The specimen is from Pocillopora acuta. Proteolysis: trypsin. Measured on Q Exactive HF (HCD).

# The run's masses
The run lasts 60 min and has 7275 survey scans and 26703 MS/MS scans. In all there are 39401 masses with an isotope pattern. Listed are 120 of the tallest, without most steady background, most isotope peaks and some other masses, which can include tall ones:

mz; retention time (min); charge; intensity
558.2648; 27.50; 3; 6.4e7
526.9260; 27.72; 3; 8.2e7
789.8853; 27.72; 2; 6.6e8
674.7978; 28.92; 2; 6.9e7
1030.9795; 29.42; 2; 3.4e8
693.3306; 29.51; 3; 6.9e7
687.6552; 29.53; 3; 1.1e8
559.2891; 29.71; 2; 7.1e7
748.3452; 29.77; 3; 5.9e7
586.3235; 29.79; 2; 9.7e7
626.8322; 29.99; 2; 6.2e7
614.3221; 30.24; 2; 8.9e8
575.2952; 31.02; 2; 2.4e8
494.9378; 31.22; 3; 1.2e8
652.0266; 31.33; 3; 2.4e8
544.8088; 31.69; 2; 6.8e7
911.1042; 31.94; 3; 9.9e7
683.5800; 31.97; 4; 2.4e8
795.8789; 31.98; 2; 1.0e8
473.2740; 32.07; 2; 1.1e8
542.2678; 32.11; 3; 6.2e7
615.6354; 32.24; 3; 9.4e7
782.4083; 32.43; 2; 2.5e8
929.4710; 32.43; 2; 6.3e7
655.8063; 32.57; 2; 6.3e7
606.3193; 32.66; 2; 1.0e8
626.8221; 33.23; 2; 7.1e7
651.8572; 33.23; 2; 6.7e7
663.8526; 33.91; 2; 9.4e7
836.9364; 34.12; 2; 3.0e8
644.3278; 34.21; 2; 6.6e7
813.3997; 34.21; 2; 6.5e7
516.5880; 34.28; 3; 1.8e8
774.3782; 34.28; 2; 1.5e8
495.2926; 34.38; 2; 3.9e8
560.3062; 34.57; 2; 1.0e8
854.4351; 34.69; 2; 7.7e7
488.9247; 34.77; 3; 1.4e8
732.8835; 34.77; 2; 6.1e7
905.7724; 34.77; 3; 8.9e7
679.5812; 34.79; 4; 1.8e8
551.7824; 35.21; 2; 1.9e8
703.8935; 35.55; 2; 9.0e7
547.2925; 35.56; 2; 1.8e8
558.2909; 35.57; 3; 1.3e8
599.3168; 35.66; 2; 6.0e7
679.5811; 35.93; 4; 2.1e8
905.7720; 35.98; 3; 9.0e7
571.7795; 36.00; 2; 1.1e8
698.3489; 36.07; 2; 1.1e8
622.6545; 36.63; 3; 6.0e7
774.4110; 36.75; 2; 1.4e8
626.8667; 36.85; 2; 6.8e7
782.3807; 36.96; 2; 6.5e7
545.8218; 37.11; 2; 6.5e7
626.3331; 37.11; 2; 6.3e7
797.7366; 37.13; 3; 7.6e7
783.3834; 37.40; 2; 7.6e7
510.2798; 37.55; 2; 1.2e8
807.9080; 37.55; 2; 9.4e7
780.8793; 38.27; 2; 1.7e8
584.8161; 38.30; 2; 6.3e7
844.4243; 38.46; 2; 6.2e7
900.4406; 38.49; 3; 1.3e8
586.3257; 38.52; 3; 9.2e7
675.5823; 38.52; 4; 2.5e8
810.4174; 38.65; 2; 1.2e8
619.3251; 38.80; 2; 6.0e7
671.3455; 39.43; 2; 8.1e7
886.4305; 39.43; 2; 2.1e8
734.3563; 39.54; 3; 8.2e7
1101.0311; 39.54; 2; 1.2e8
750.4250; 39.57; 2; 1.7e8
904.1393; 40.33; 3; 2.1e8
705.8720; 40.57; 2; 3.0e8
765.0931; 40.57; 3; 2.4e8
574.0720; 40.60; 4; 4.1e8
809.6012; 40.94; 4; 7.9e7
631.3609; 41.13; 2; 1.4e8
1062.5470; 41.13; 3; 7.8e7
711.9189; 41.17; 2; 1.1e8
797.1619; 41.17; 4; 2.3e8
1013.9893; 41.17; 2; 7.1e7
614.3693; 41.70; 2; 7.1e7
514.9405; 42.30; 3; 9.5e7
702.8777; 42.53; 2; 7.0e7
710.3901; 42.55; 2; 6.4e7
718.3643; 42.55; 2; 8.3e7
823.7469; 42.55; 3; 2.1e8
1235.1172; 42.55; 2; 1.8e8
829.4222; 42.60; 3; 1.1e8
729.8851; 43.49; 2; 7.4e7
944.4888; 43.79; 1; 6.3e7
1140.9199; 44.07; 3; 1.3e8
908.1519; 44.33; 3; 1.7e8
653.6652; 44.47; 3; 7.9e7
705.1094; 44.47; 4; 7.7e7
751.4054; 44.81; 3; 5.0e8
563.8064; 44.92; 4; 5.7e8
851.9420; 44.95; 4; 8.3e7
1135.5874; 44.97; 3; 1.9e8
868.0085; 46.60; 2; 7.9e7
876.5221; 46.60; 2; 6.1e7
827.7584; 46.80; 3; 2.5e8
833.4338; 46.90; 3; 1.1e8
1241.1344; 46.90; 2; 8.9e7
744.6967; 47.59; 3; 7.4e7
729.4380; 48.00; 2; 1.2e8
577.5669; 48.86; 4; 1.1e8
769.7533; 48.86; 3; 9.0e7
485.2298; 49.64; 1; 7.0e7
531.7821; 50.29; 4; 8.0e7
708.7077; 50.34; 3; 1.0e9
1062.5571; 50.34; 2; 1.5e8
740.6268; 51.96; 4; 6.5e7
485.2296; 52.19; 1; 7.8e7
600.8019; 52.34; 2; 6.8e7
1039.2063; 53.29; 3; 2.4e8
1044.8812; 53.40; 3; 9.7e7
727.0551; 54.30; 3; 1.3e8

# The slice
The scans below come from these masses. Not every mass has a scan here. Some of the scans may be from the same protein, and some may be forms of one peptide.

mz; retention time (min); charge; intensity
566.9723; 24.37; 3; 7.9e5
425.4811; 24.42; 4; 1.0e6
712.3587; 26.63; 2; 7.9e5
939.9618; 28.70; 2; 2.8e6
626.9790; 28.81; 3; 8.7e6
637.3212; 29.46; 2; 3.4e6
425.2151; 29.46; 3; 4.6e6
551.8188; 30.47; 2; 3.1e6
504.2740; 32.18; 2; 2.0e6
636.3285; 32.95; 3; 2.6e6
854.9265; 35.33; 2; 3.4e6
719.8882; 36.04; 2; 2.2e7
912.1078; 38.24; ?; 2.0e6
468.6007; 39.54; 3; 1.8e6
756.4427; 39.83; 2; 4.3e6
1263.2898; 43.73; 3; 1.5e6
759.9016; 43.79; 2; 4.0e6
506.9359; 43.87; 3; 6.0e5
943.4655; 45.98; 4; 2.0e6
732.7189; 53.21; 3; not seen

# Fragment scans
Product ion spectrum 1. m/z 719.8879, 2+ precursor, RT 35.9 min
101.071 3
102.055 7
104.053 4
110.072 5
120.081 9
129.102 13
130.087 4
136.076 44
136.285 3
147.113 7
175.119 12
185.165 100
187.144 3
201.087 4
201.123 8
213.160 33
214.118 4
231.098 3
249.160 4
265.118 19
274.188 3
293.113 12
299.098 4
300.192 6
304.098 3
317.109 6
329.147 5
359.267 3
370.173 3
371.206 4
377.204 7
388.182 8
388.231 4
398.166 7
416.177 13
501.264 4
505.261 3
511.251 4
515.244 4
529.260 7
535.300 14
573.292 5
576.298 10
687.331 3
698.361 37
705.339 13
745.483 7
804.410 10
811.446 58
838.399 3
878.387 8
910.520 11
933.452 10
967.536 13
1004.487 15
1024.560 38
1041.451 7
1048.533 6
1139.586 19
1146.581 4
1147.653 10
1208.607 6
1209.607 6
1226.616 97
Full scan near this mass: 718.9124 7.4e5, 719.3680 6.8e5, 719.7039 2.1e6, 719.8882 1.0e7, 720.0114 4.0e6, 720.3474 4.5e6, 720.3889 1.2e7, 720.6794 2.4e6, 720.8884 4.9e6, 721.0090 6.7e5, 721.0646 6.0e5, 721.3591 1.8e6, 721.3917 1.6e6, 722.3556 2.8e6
Assigned peaks:
- y1, 175.119
- y2, 274.188
- y3, 388.231
- y4, 535.300
- y5, 698.361
- y6, 811.446
- y7, 910.520
- y8, 967.536
- y9, 1024.560
- y10, 1139.586
- y11, 1226.616
- b2, 213.160
- b3, 300.192
- b6, 529.260
- y3-NH3, 371.206
- y11-H2O, 1208.607
- b6-H2O, 511.251
- a2, 185.165
- a6, 501.264
- int(IS), 201.123
- int(NV), 214.118
- int(SDGG), 317.109
- int(DGGV), 329.147
- imm(F), 120.081
- imm(Y), 136.076
- y11-H2O M+1, 1209.607
Peptide matches:
1) VISDGGVIYFNVR	very strong

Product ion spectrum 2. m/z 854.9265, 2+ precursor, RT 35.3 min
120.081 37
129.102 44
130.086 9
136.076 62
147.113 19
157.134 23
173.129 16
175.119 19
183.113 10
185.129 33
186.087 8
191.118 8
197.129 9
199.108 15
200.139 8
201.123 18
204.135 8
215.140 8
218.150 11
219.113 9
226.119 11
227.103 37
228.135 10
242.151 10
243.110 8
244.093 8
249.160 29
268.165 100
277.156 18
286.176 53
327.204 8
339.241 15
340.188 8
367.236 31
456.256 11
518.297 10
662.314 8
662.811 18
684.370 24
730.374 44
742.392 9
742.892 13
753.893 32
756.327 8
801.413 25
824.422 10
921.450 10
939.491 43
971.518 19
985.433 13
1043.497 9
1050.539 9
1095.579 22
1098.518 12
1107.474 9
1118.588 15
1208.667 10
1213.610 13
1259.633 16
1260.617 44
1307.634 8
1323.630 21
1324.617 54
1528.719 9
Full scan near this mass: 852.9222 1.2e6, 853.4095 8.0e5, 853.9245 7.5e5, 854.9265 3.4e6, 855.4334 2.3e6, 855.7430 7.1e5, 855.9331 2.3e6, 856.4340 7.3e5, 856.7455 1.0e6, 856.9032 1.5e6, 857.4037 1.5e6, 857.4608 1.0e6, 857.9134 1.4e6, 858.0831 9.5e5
Assigned peaks:
- y1, 147.113
- y2, 204.135
- y5, 518.297
- y7, 730.374
- y8, 801.413
- y10, 971.518
- y11, 1118.588
- b2, 277.156
- y1-H2O, 129.102
- y1-NH3, 130.086
- a2, 249.160
- int(GLA), 242.151
- imm(F), 120.081
- imm(Y), 136.076
Peptide matches:
1) YLANEFGLAPDSNLGK	strong

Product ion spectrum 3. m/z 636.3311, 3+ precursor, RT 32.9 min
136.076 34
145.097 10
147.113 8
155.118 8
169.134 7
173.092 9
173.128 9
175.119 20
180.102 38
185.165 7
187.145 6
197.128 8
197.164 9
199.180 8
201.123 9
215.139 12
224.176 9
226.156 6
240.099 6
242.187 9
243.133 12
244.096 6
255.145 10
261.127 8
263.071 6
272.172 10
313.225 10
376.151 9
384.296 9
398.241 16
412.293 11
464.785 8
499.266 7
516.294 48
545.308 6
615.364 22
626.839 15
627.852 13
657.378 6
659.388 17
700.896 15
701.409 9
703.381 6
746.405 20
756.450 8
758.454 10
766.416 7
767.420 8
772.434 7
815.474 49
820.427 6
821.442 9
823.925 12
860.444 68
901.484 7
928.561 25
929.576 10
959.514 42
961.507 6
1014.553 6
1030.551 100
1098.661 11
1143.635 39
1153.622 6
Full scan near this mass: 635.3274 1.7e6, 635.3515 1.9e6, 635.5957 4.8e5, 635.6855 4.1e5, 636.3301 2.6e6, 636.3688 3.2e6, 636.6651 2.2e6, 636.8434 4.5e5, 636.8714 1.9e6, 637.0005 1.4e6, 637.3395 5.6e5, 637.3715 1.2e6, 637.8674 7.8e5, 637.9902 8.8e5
Assigned peaks:
- y1, 175.119
- y5, 659.388
- y6, 758.454
- y7, 815.474
- y8, 928.561
- y8²⁺, 464.785
- y10, 1098.661
- y14²⁺, 700.896
- y15²⁺, 766.416
- y16²⁺, 823.925
- b2, 261.127
- b3, 376.151
- b2-CH4SO, 197.128
Peptide matches:
1) IM(ox)DMGSGTGLLGVELNKR	very strong
Further peaks fit a co-eluting peptide: KLAVNMVPFPR, charge 2, m/z 636.37; its peaks: b2 242.187, y2 272.172, b3 313.225, b4 412.293, y4 516.294, y5 615.364, b6 657.378, y6 746.405, y7 860.444, y8 959.514, y9 1030.551, y10 1143.635

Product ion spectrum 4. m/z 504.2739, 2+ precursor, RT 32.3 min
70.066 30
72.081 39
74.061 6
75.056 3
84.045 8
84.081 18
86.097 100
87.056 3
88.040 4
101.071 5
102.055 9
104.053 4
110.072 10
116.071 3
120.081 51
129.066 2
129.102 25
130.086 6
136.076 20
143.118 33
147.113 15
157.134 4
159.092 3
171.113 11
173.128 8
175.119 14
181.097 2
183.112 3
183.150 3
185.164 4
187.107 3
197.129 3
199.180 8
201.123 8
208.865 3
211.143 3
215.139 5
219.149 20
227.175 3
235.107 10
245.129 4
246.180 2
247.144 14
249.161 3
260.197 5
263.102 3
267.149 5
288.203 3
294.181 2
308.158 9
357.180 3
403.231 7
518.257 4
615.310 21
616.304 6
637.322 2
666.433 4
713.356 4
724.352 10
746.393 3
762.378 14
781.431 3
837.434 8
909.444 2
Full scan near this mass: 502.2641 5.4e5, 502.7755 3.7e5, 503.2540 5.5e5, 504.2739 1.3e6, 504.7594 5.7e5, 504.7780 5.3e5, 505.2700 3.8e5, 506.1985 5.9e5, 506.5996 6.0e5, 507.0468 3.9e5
Assigned peaks:
- y1, 147.113
- y2, 246.180
- y5, 637.322
- y6, 724.352
- y7, 837.434
- b2, 171.113
- b6, 615.310
- b7, 762.378
- y1-H2O, 129.102
- y1-NH3, 130.086
- a2, 143.118
- int(LS-CO), 173.128
- int(LS-H2O), 183.112
- int(IL-CO), 199.180
- int(LS), 201.123
- int(FV-CO), 219.149
- int(IL), 227.175
- int(DF-CO), 235.107
- int(FV), 247.144
- int(DF), 263.102
- imm(V), 72.081
- imm(E-H2O), 84.045
- imm(K-NH3), 84.081
- imm(L/I), 86.097
- imm(D), 88.040
- imm(E), 102.055
- imm(F), 120.081
Peptide matches:
1) GILSEDFVK	very strong

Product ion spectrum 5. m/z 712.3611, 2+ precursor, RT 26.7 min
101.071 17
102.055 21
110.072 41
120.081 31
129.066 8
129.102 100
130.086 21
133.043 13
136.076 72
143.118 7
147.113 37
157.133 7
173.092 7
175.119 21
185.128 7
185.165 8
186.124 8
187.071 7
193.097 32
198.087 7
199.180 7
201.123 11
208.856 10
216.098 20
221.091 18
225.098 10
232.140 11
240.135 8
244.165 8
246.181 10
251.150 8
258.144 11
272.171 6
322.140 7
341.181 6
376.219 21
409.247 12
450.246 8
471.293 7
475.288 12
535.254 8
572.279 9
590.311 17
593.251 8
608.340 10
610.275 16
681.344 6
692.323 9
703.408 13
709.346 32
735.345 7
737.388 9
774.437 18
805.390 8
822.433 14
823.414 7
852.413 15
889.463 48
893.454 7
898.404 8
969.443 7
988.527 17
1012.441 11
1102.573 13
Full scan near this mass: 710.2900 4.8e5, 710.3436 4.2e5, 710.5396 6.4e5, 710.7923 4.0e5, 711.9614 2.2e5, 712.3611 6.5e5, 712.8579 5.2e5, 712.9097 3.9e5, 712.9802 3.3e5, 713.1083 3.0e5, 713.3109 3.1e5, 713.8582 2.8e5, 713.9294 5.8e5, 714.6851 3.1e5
Assigned peaks:
- y1, 147.113
- y3, 376.219
- y4, 475.288
- y5, 590.311
- y7, 774.437
- y8, 889.463
- y9, 988.527
- y10, 1102.573
- b2, 221.091
- b3, 322.140
- b5, 535.254
- y1-H2O, 129.102
- y1-NH3, 130.086
- y2-NH3, 258.144
- a2, 193.097
- imm(Q), 101.071
- imm(Y), 136.076
Peptide matches:
1) GYTNVDALDVTQK	strong
Further peaks fit a co-eluting peptide: QAHLC(cam)VLANNC(cam)DEAQYVK, charge 3, m/z 711.66; its peaks: y2 246.181, y3 409.247, b4 450.246, y5 608.340, b5 610.275, b6 709.346, y6 737.388, b7 822.433, y7 852.413, y8 1012.441

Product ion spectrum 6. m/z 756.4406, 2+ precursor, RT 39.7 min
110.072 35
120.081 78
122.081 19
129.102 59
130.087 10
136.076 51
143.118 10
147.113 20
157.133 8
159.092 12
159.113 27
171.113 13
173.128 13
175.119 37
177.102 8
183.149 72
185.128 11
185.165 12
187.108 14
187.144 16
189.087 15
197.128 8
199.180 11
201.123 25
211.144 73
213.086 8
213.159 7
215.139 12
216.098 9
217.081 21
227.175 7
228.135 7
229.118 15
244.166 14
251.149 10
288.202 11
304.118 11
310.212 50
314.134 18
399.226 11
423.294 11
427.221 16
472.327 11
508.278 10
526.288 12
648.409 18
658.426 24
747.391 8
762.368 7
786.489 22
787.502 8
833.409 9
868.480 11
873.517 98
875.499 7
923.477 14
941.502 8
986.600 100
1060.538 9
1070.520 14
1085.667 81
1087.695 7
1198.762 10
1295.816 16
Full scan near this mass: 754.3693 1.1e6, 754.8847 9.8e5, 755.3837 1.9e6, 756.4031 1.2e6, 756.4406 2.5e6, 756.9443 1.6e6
Assigned peaks:
- y1, 175.119
- y2, 288.202
- y4, 472.327
- y6, 658.426
- y7, 786.489
- y8, 873.517
- y9, 986.600
- y10, 1085.667
- y11, 1198.762
- y12, 1295.816
- y12²⁺, 648.409
- b2, 217.081
- b3, 314.134
- b4, 427.221
- b5, 526.288
- b9, 941.502
- b5-H2O, 508.278
- b9-H2O, 923.477
- a2, 189.087
- a4, 399.226
- int(PIV), 310.212
- int(PIVL), 423.294
Peptide matches:
1) SEPIVLSQSVAILR	very strong

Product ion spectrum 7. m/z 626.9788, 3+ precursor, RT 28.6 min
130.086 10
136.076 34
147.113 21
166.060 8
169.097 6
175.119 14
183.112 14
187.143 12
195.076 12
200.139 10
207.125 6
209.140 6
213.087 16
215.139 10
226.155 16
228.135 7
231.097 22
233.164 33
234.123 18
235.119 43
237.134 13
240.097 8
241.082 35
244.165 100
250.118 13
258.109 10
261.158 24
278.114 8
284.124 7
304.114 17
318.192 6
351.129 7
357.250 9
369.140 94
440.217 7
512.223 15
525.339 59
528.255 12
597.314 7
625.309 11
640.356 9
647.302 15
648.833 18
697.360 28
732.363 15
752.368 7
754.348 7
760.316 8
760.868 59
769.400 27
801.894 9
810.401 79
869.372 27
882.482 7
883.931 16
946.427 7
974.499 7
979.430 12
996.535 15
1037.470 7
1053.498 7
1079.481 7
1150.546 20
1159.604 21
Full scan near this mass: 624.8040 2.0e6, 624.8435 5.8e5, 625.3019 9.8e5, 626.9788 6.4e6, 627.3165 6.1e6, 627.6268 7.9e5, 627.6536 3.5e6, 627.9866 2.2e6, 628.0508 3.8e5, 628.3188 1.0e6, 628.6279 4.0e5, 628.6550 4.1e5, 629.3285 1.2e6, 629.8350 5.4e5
Assigned peaks:
- y1, 147.113
- y2, 244.165
- y3, 357.250
- y5, 525.339
- y7, 769.400
- y8, 882.482
- y9, 996.535
- y10, 1159.604
- y11²⁺, 648.833
- y12²⁺, 697.360
- y1-NH3, 130.086
- y2-H2O, 226.155
- b2-H2O, 241.082
- b3-H2O, 369.140
- b8-H2O, 979.430
- a2, 231.097
- int(PA), 169.097
- int(QV-CO), 200.139
- int(PH-CO), 207.125
- int(DP), 213.087
- int(QV), 228.135
- int(PH), 235.119
- int(EQ-H2O), 240.097
- int(YN-CO), 250.118
- int(EQ), 258.109
- int(YN), 278.114
- int(DPA), 284.124
- int(PHYN), 512.223
- int(HYNI), 528.255
- int(PHYNI), 625.309
- int(PHYNIE), 754.348
- imm(Y), 136.076
Peptide matches:
1) EEQVPHYNIEDPALPK	very strong

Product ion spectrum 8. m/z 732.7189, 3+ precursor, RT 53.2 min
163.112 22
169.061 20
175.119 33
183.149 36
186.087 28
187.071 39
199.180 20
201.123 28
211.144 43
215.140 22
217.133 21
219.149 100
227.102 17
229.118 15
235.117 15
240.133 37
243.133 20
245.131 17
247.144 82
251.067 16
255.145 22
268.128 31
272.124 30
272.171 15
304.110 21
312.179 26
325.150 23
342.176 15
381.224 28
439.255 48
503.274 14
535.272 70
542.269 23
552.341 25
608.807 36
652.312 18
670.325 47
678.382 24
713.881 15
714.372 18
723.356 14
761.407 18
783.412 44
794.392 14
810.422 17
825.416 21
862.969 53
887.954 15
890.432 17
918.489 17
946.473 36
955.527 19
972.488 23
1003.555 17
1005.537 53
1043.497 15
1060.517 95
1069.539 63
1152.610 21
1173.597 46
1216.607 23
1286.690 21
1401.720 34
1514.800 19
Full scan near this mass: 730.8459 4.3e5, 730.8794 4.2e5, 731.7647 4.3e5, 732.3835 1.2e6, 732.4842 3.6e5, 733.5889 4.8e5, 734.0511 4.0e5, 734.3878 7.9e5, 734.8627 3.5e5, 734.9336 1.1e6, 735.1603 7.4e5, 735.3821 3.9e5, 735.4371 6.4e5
Assigned peaks:
- y1, 175.119
- y2, 312.179
- y4, 542.269
- y5, 670.325
- y6, 783.412
- y7, 946.473
- y8, 1060.517
- y9, 1173.597
- y10, 1286.690
- y11, 1401.720
- y12, 1514.800
- y14²⁺, 862.969
- y16²⁺, 955.527
- b2, 187.071
- y5-H2O, 652.312
- y8-NH3, 1043.497
- y15-NH3²⁺, 918.489
- b2-H2O, 169.061
- b3-H2O, 268.128
- b4-H2O, 325.150
- b10-NH3, 1005.537
- int(GVGQ), 342.176
- int(PLLD), 439.255
- int(PLLDL), 552.341
Peptide matches:
1) EGVGQPLLDLINYLQTEHR at M+1	strong

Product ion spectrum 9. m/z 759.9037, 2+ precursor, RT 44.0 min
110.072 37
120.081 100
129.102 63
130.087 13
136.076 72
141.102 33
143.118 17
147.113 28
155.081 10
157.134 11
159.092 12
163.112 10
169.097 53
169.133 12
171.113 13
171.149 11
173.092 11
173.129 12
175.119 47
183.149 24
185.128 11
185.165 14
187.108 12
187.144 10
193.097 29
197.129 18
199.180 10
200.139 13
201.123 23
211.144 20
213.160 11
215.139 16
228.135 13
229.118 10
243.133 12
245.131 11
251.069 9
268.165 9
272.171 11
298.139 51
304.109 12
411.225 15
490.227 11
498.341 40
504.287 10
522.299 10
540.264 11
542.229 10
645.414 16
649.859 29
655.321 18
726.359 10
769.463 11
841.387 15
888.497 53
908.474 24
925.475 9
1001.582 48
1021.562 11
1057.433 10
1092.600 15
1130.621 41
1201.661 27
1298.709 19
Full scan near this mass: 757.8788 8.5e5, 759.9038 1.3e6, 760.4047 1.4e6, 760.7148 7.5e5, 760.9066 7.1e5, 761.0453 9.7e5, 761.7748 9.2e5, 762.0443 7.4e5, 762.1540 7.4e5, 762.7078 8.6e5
Assigned peaks:
- y1, 175.119
- y4, 498.341
- y5, 645.414
- y7, 888.497
- y8, 1001.582
- y9, 1130.621
- y10, 1201.661
- y11, 1298.709
- y11²⁺, 649.859
- a2, 193.097
- int(PAE), 298.139
- int(PAEL), 411.225
- int(PAELE), 540.264
- imm(F), 120.081
- imm(Y), 136.076
Peptide matches:
1) GYPAELENFPLLR	very strong

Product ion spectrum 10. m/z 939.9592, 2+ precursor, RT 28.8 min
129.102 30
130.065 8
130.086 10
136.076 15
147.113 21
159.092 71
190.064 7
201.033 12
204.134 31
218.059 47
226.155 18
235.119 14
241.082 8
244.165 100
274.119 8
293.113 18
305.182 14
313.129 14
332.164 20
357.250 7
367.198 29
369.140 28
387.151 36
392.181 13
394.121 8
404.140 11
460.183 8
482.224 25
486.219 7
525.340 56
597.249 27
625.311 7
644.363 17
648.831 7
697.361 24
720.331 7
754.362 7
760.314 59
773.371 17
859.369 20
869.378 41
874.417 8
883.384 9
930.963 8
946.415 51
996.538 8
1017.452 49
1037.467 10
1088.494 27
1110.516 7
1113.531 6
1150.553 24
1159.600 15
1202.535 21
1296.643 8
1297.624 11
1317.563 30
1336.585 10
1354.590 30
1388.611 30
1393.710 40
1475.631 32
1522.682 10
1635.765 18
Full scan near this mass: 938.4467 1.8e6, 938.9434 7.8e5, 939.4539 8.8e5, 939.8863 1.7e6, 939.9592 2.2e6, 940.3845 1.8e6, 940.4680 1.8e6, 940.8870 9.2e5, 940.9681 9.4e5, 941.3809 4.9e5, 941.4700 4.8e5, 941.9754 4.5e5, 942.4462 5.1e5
The same neutral mass as scan 7, at another charge and at about the same time. The peaks in common include that scan's y1, y2, y3, y5, y9, y10, y11²⁺ and y12²⁺.
Assigned peaks:
- y1, 147.113
- y2, 244.165
- y3, 357.250
- y5, 525.340
- y9, 996.538
- y10, 1159.600
- y11²⁺, 648.831
- y12, 1393.710
- y12²⁺, 697.361
- b3, 387.151
- b4, 486.219
- b6, 720.331
- b9, 1110.516
- b11, 1354.590
- b13, 1522.682
- b14, 1635.765
- y1-H2O, 129.102
- y1-NH3, 130.086
- y2-H2O, 226.155
- b2-H2O, 241.082
- b3-H2O, 369.140
- b11-H2O, 1336.585
- p-H2O²⁺, 930.963
- int(PHYNI), 625.311
- imm(Y), 136.076
Peptide matches:
1) EEQVPHYNIEDPALPK	strong
Further peaks fit a co-eluting peptide: GC(cam)WSADNAASVYDDYGK, charge 2, m/z 939.88; its peaks: y2 204.134, b2 218.059, y3 367.198, b3 404.140, y4 482.224, y5 597.249, y6 760.314, y8 946.415, y9 1017.452, y10 1088.494, y11 1202.535, y12 1317.563, y14 1475.631

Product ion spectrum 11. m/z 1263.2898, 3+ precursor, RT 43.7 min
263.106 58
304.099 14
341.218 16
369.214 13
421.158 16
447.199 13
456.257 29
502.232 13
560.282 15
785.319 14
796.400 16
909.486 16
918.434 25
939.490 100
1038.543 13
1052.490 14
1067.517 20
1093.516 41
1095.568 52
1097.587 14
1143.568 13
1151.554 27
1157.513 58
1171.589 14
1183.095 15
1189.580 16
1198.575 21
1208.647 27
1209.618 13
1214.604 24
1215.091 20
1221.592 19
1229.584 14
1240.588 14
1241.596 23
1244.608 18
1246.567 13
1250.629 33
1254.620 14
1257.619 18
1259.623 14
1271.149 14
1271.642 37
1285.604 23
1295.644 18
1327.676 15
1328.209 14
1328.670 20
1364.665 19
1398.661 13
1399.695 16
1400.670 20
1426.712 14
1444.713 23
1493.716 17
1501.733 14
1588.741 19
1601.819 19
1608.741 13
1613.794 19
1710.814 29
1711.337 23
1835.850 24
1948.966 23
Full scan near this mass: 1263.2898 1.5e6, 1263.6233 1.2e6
Assigned peaks:
- y9, 1157.513
- y10, 1285.604
- y22²⁺, 1214.604
- y23²⁺, 1271.149
- y24²⁺, 1327.676
- y27²⁺, 1501.733
- b4, 369.214
- b8, 785.319
- b12, 1246.567
- y9-CH4SO, 1093.516
- a4, 341.218
- y23²⁺ M+1, 1271.642
Peptide matches:
1) TPGIEDGDYNAIISSGVVTAAYGHIKPPAFYEM(ox)MR at M+1	very weak
2) TPGIEDGDYNAIISSGVVTAAYGHIKPPAFYEMM(ox)R at M+1	very weak
The peaks do not settle the modification site.

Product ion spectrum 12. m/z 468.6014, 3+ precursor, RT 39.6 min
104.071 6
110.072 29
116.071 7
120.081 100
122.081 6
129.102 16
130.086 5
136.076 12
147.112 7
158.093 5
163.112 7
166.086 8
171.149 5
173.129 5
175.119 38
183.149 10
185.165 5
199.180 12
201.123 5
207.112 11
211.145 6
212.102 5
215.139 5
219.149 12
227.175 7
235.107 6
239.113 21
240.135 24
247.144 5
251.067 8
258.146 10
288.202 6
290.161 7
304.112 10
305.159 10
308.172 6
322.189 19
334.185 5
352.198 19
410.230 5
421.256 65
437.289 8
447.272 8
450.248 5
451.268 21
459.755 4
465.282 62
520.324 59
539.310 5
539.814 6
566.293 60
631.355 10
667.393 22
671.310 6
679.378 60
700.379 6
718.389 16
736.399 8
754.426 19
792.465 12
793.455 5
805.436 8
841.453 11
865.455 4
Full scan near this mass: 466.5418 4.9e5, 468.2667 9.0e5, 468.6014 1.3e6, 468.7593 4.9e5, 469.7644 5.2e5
Assigned peaks:
- y1, 175.119
- y2, 322.189
- y3, 421.256
- y4, 520.324
- y5, 667.393
- y6, 754.426
- y7, 841.453
- b2, 239.113
- b3, 352.198
- b4, 465.282
- b7, 736.399
- y1-NH3, 158.093
- y2-NH3, 305.159
- b3-H2O, 334.185
- b4-H2O, 447.272
- b6-H2O, 631.355
- b7-H2O, 718.389
- b8-H2O, 865.455
- a4, 437.289
- int(LP-CO), 183.149
- int(LL-CO), 199.180
- int(SF-CO), 207.112
- int(LP), 211.145
- int(TL), 215.139
- int(FV-CO), 219.149
- int(LL), 227.175
- int(SF), 235.107
- int(FV), 247.144
- imm(H), 110.072
- imm(F), 120.081
Peptide matches:
1) HTLLPSSFVVFR at M+1	very strong

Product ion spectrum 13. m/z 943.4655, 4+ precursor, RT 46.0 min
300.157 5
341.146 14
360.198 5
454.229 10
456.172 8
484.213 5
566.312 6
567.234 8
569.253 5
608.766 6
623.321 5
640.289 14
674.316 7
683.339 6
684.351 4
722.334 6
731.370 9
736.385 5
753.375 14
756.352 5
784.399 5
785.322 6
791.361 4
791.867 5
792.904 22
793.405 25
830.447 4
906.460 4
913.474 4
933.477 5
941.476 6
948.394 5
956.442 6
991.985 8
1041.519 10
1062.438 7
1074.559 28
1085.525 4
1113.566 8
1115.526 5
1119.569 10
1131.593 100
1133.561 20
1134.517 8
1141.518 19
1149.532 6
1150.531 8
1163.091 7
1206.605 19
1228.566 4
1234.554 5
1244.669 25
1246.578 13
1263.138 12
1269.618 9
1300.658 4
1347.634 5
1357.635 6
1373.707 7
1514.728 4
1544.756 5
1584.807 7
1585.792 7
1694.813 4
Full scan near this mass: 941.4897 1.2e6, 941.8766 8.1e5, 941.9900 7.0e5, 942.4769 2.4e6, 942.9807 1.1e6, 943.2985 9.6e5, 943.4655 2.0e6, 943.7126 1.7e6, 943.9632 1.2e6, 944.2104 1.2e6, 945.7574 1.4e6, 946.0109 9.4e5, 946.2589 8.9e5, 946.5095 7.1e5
Assigned peaks:
- y9, 1141.518
- y10, 1269.618
- y16²⁺, 941.476
- y17²⁺, 991.985
- y18²⁺, 1041.519
- y20²⁺, 1119.569
- y21²⁺, 1163.091
- y22²⁺, 1206.605
- y23²⁺, 1263.138
- b8, 785.322
- b9, 948.394
- b10, 1062.438
- b12, 1246.578
- y11-NH3²⁺, 683.339
- b12-H2O, 1228.566
- int(GIE), 300.157
- int(PGIEDG), 569.253
Peptide matches:
1) TPGIEDGDYNAIISSGVVTAAYGHIKPPAFYEMMR	strong

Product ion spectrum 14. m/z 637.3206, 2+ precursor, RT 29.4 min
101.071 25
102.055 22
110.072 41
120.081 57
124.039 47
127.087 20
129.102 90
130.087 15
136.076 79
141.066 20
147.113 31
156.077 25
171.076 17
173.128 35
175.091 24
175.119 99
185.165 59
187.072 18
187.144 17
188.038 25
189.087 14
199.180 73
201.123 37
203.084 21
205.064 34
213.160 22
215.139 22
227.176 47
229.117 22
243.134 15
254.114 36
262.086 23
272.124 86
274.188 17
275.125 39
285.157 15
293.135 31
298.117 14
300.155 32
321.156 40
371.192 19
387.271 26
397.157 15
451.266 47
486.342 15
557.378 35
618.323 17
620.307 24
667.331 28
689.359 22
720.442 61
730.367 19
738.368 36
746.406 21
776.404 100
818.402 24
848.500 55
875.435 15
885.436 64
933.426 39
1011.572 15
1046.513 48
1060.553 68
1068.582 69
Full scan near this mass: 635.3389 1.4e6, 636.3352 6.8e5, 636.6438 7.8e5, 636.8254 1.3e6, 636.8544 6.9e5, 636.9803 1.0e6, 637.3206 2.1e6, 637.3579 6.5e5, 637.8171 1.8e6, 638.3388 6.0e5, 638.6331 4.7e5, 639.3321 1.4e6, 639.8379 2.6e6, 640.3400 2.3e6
Assigned peaks:
- y1, 156.077
- y2, 293.135
- y5, 667.331
- y6, 738.368
- y7, 885.436
- b2, 189.087
- y2-H2O, 275.125
- b2-H2O, 171.076
- b3-H2O, 272.124
- b4-H2O, 371.192
- imm(Q), 101.071
- imm(H), 110.072
- imm(F), 120.081
Peptide matches:
1) STTVFAFQVHH	very strong
Further peaks fit a co-eluting peptide: GM(ox)GYQYAVLVR, charge 2, m/z 636.82; its peaks: y1 175.119, b2 205.064, b3 262.086, y2 274.188, y3 387.271, y4 486.342, y5 557.378, y6 720.442, y7 848.500, y9 1068.582

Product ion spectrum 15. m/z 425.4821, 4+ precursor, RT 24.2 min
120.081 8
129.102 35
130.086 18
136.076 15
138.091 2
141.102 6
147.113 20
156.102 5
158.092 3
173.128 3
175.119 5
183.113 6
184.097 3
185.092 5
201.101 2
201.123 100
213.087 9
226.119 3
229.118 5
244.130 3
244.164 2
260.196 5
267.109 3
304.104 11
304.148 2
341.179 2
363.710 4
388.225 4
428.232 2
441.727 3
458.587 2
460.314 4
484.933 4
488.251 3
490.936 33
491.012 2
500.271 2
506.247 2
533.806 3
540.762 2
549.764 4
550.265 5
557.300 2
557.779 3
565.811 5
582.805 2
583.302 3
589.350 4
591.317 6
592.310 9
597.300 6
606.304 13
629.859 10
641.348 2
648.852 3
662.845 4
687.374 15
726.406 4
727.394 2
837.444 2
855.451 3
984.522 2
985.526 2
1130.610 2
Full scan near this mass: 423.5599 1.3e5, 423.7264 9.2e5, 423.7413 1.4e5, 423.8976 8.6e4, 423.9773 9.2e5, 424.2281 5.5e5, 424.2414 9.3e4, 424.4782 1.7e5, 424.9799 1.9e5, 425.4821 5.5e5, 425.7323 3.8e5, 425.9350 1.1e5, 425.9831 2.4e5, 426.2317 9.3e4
Assigned peaks:
- y1, 147.113
- y2, 260.196
- y4, 460.314
- y5, 589.350
- y6, 726.406
- y6²⁺, 363.710
- y7, 855.451
- y7²⁺, 428.232
- y9, 1130.610
- y9²⁺, 565.811
- y10²⁺, 629.859
- y11²⁺, 687.374
- y11³⁺, 458.587
- y12³⁺, 490.936
- b2, 229.118
- y1-H2O, 129.102
- y1-NH3, 130.086
- y7-H2O, 837.444
- y9-NH3²⁺, 557.300
- y12-NH3²⁺, 727.394
- a2, 201.123
- int(PD-CO), 185.092
- int(PD), 213.087
- int(DK), 244.130
- int(EH), 267.109
- int(PDK), 341.179
- int(PDKF), 488.251
- imm(F), 120.081
Peptide matches:
1) DLPDKFKEHESLIK	very strong

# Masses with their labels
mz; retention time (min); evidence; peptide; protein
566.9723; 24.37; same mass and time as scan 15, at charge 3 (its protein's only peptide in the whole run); DLPDKFKEHESLIK; CSC1/OSCA1-like 7TM region domain-containing protein (A0A3M6TGK1) (rests on one peptide)
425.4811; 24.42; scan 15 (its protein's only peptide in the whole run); DLPDKFKEHESLIK; CSC1/OSCA1-like 7TM region domain-containing protein (A0A3M6TGK1) (rests on one peptide)
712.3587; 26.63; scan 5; GYTNVDALDVTQK; Methyltransferase domain-containing protein (A0AAU9XJ00)
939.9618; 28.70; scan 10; EEQVPHYNIEDPALPK; Methyltransferase domain-containing protein (A0AAU9XJ00)
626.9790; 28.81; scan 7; EEQVPHYNIEDPALPK; Methyltransferase domain-containing protein (A0AAU9XJ00)
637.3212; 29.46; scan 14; STTVFAFQVHH; Methyltransferase domain-containing protein (A0AAU9XJ00)
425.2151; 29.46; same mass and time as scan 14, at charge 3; STTVFAFQVHH; Methyltransferase domain-containing protein (A0AAU9XJ00)
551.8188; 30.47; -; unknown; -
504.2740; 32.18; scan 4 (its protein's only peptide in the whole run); GILSEDFVK; DUF885 domain-containing protein (A0A3M6UJ62) (rests on one peptide)
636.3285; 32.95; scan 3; IM(ox)DMGSGTGLLGVELNKR; Methyltransferase domain-containing protein (A0AAU9XJ00)
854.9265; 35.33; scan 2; YLANEFGLAPDSNLGK; GST N-terminal domain-containing protein (A0A3M6TQF1)
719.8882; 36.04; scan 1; VISDGGVIYFNVR; Methyltransferase domain-containing protein (A0AAU9XJ00)
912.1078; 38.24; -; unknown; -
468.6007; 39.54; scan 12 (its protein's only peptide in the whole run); HTLLPSSFVVFR at M+1; CSC1/OSCA1-like 7TM region domain-containing protein (A0A3M6TGK1) (rests on one peptide)
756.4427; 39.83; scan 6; SEPIVLSQSVAILR; GST N-terminal domain-containing protein (A0A3M6TQF1)
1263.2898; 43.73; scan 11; TPGIEDGDYNAIISSGVVTAAYGHIKPPAFYEM(ox)MR at M+1 (only a guess); a variant or close relative of Methyltransferase domain-containing protein (A0AAU9XJ00), if the peptide is right
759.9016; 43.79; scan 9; GYPAELENFPLLR; GST N-terminal domain-containing protein (A0A3M6TQF1)
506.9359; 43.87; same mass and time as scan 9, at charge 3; GYPAELENFPLLR; GST N-terminal domain-containing protein (A0A3M6TQF1)
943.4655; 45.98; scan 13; TPGIEDGDYNAIISSGVVTAAYGHIKPPAFYEMMR; a variant or close relative of Methyltransferase domain-containing protein (A0AAU9XJ00)
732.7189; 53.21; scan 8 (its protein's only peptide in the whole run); EGVGQPLLDLINYLQTEHR at M+1; DUF885 domain-containing protein (A0A3M6UJ62) (rests on one peptide)

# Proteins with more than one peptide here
- Scans 1, 3, 5, 7, 10, 13 and 14: 6 peptides of Methyltransferase domain-containing protein (PMEA_00023385, A0AAU9XJ00, Pocillopora meandrina) or of its close relatives. Scan 11 may belong here too.
- Scans 2, 6 and 9: 3 peptides of GST N-terminal domain-containing protein (pdam_00021222, A0A3M6TQF1, Pocillopora damicornis). These scans cover residues 67-96 and 174-186 of its 210 residues.
- Scans 4 and 8: 2 peptides of DUF885 domain-containing protein (pdam_00000337, A0A3M6UJ62, Pocillopora damicornis). These scans cover residues 301-309 and 348-366 of its 817 residues.
- Scans 12 and 15: 2 peptides of CSC1/OSCA1-like 7TM region domain-containing protein (pdam_00007532, A0A3M6TGK1, Pocillopora damicornis). These scans cover residues 195-208 and 295-306 of its 619 residues.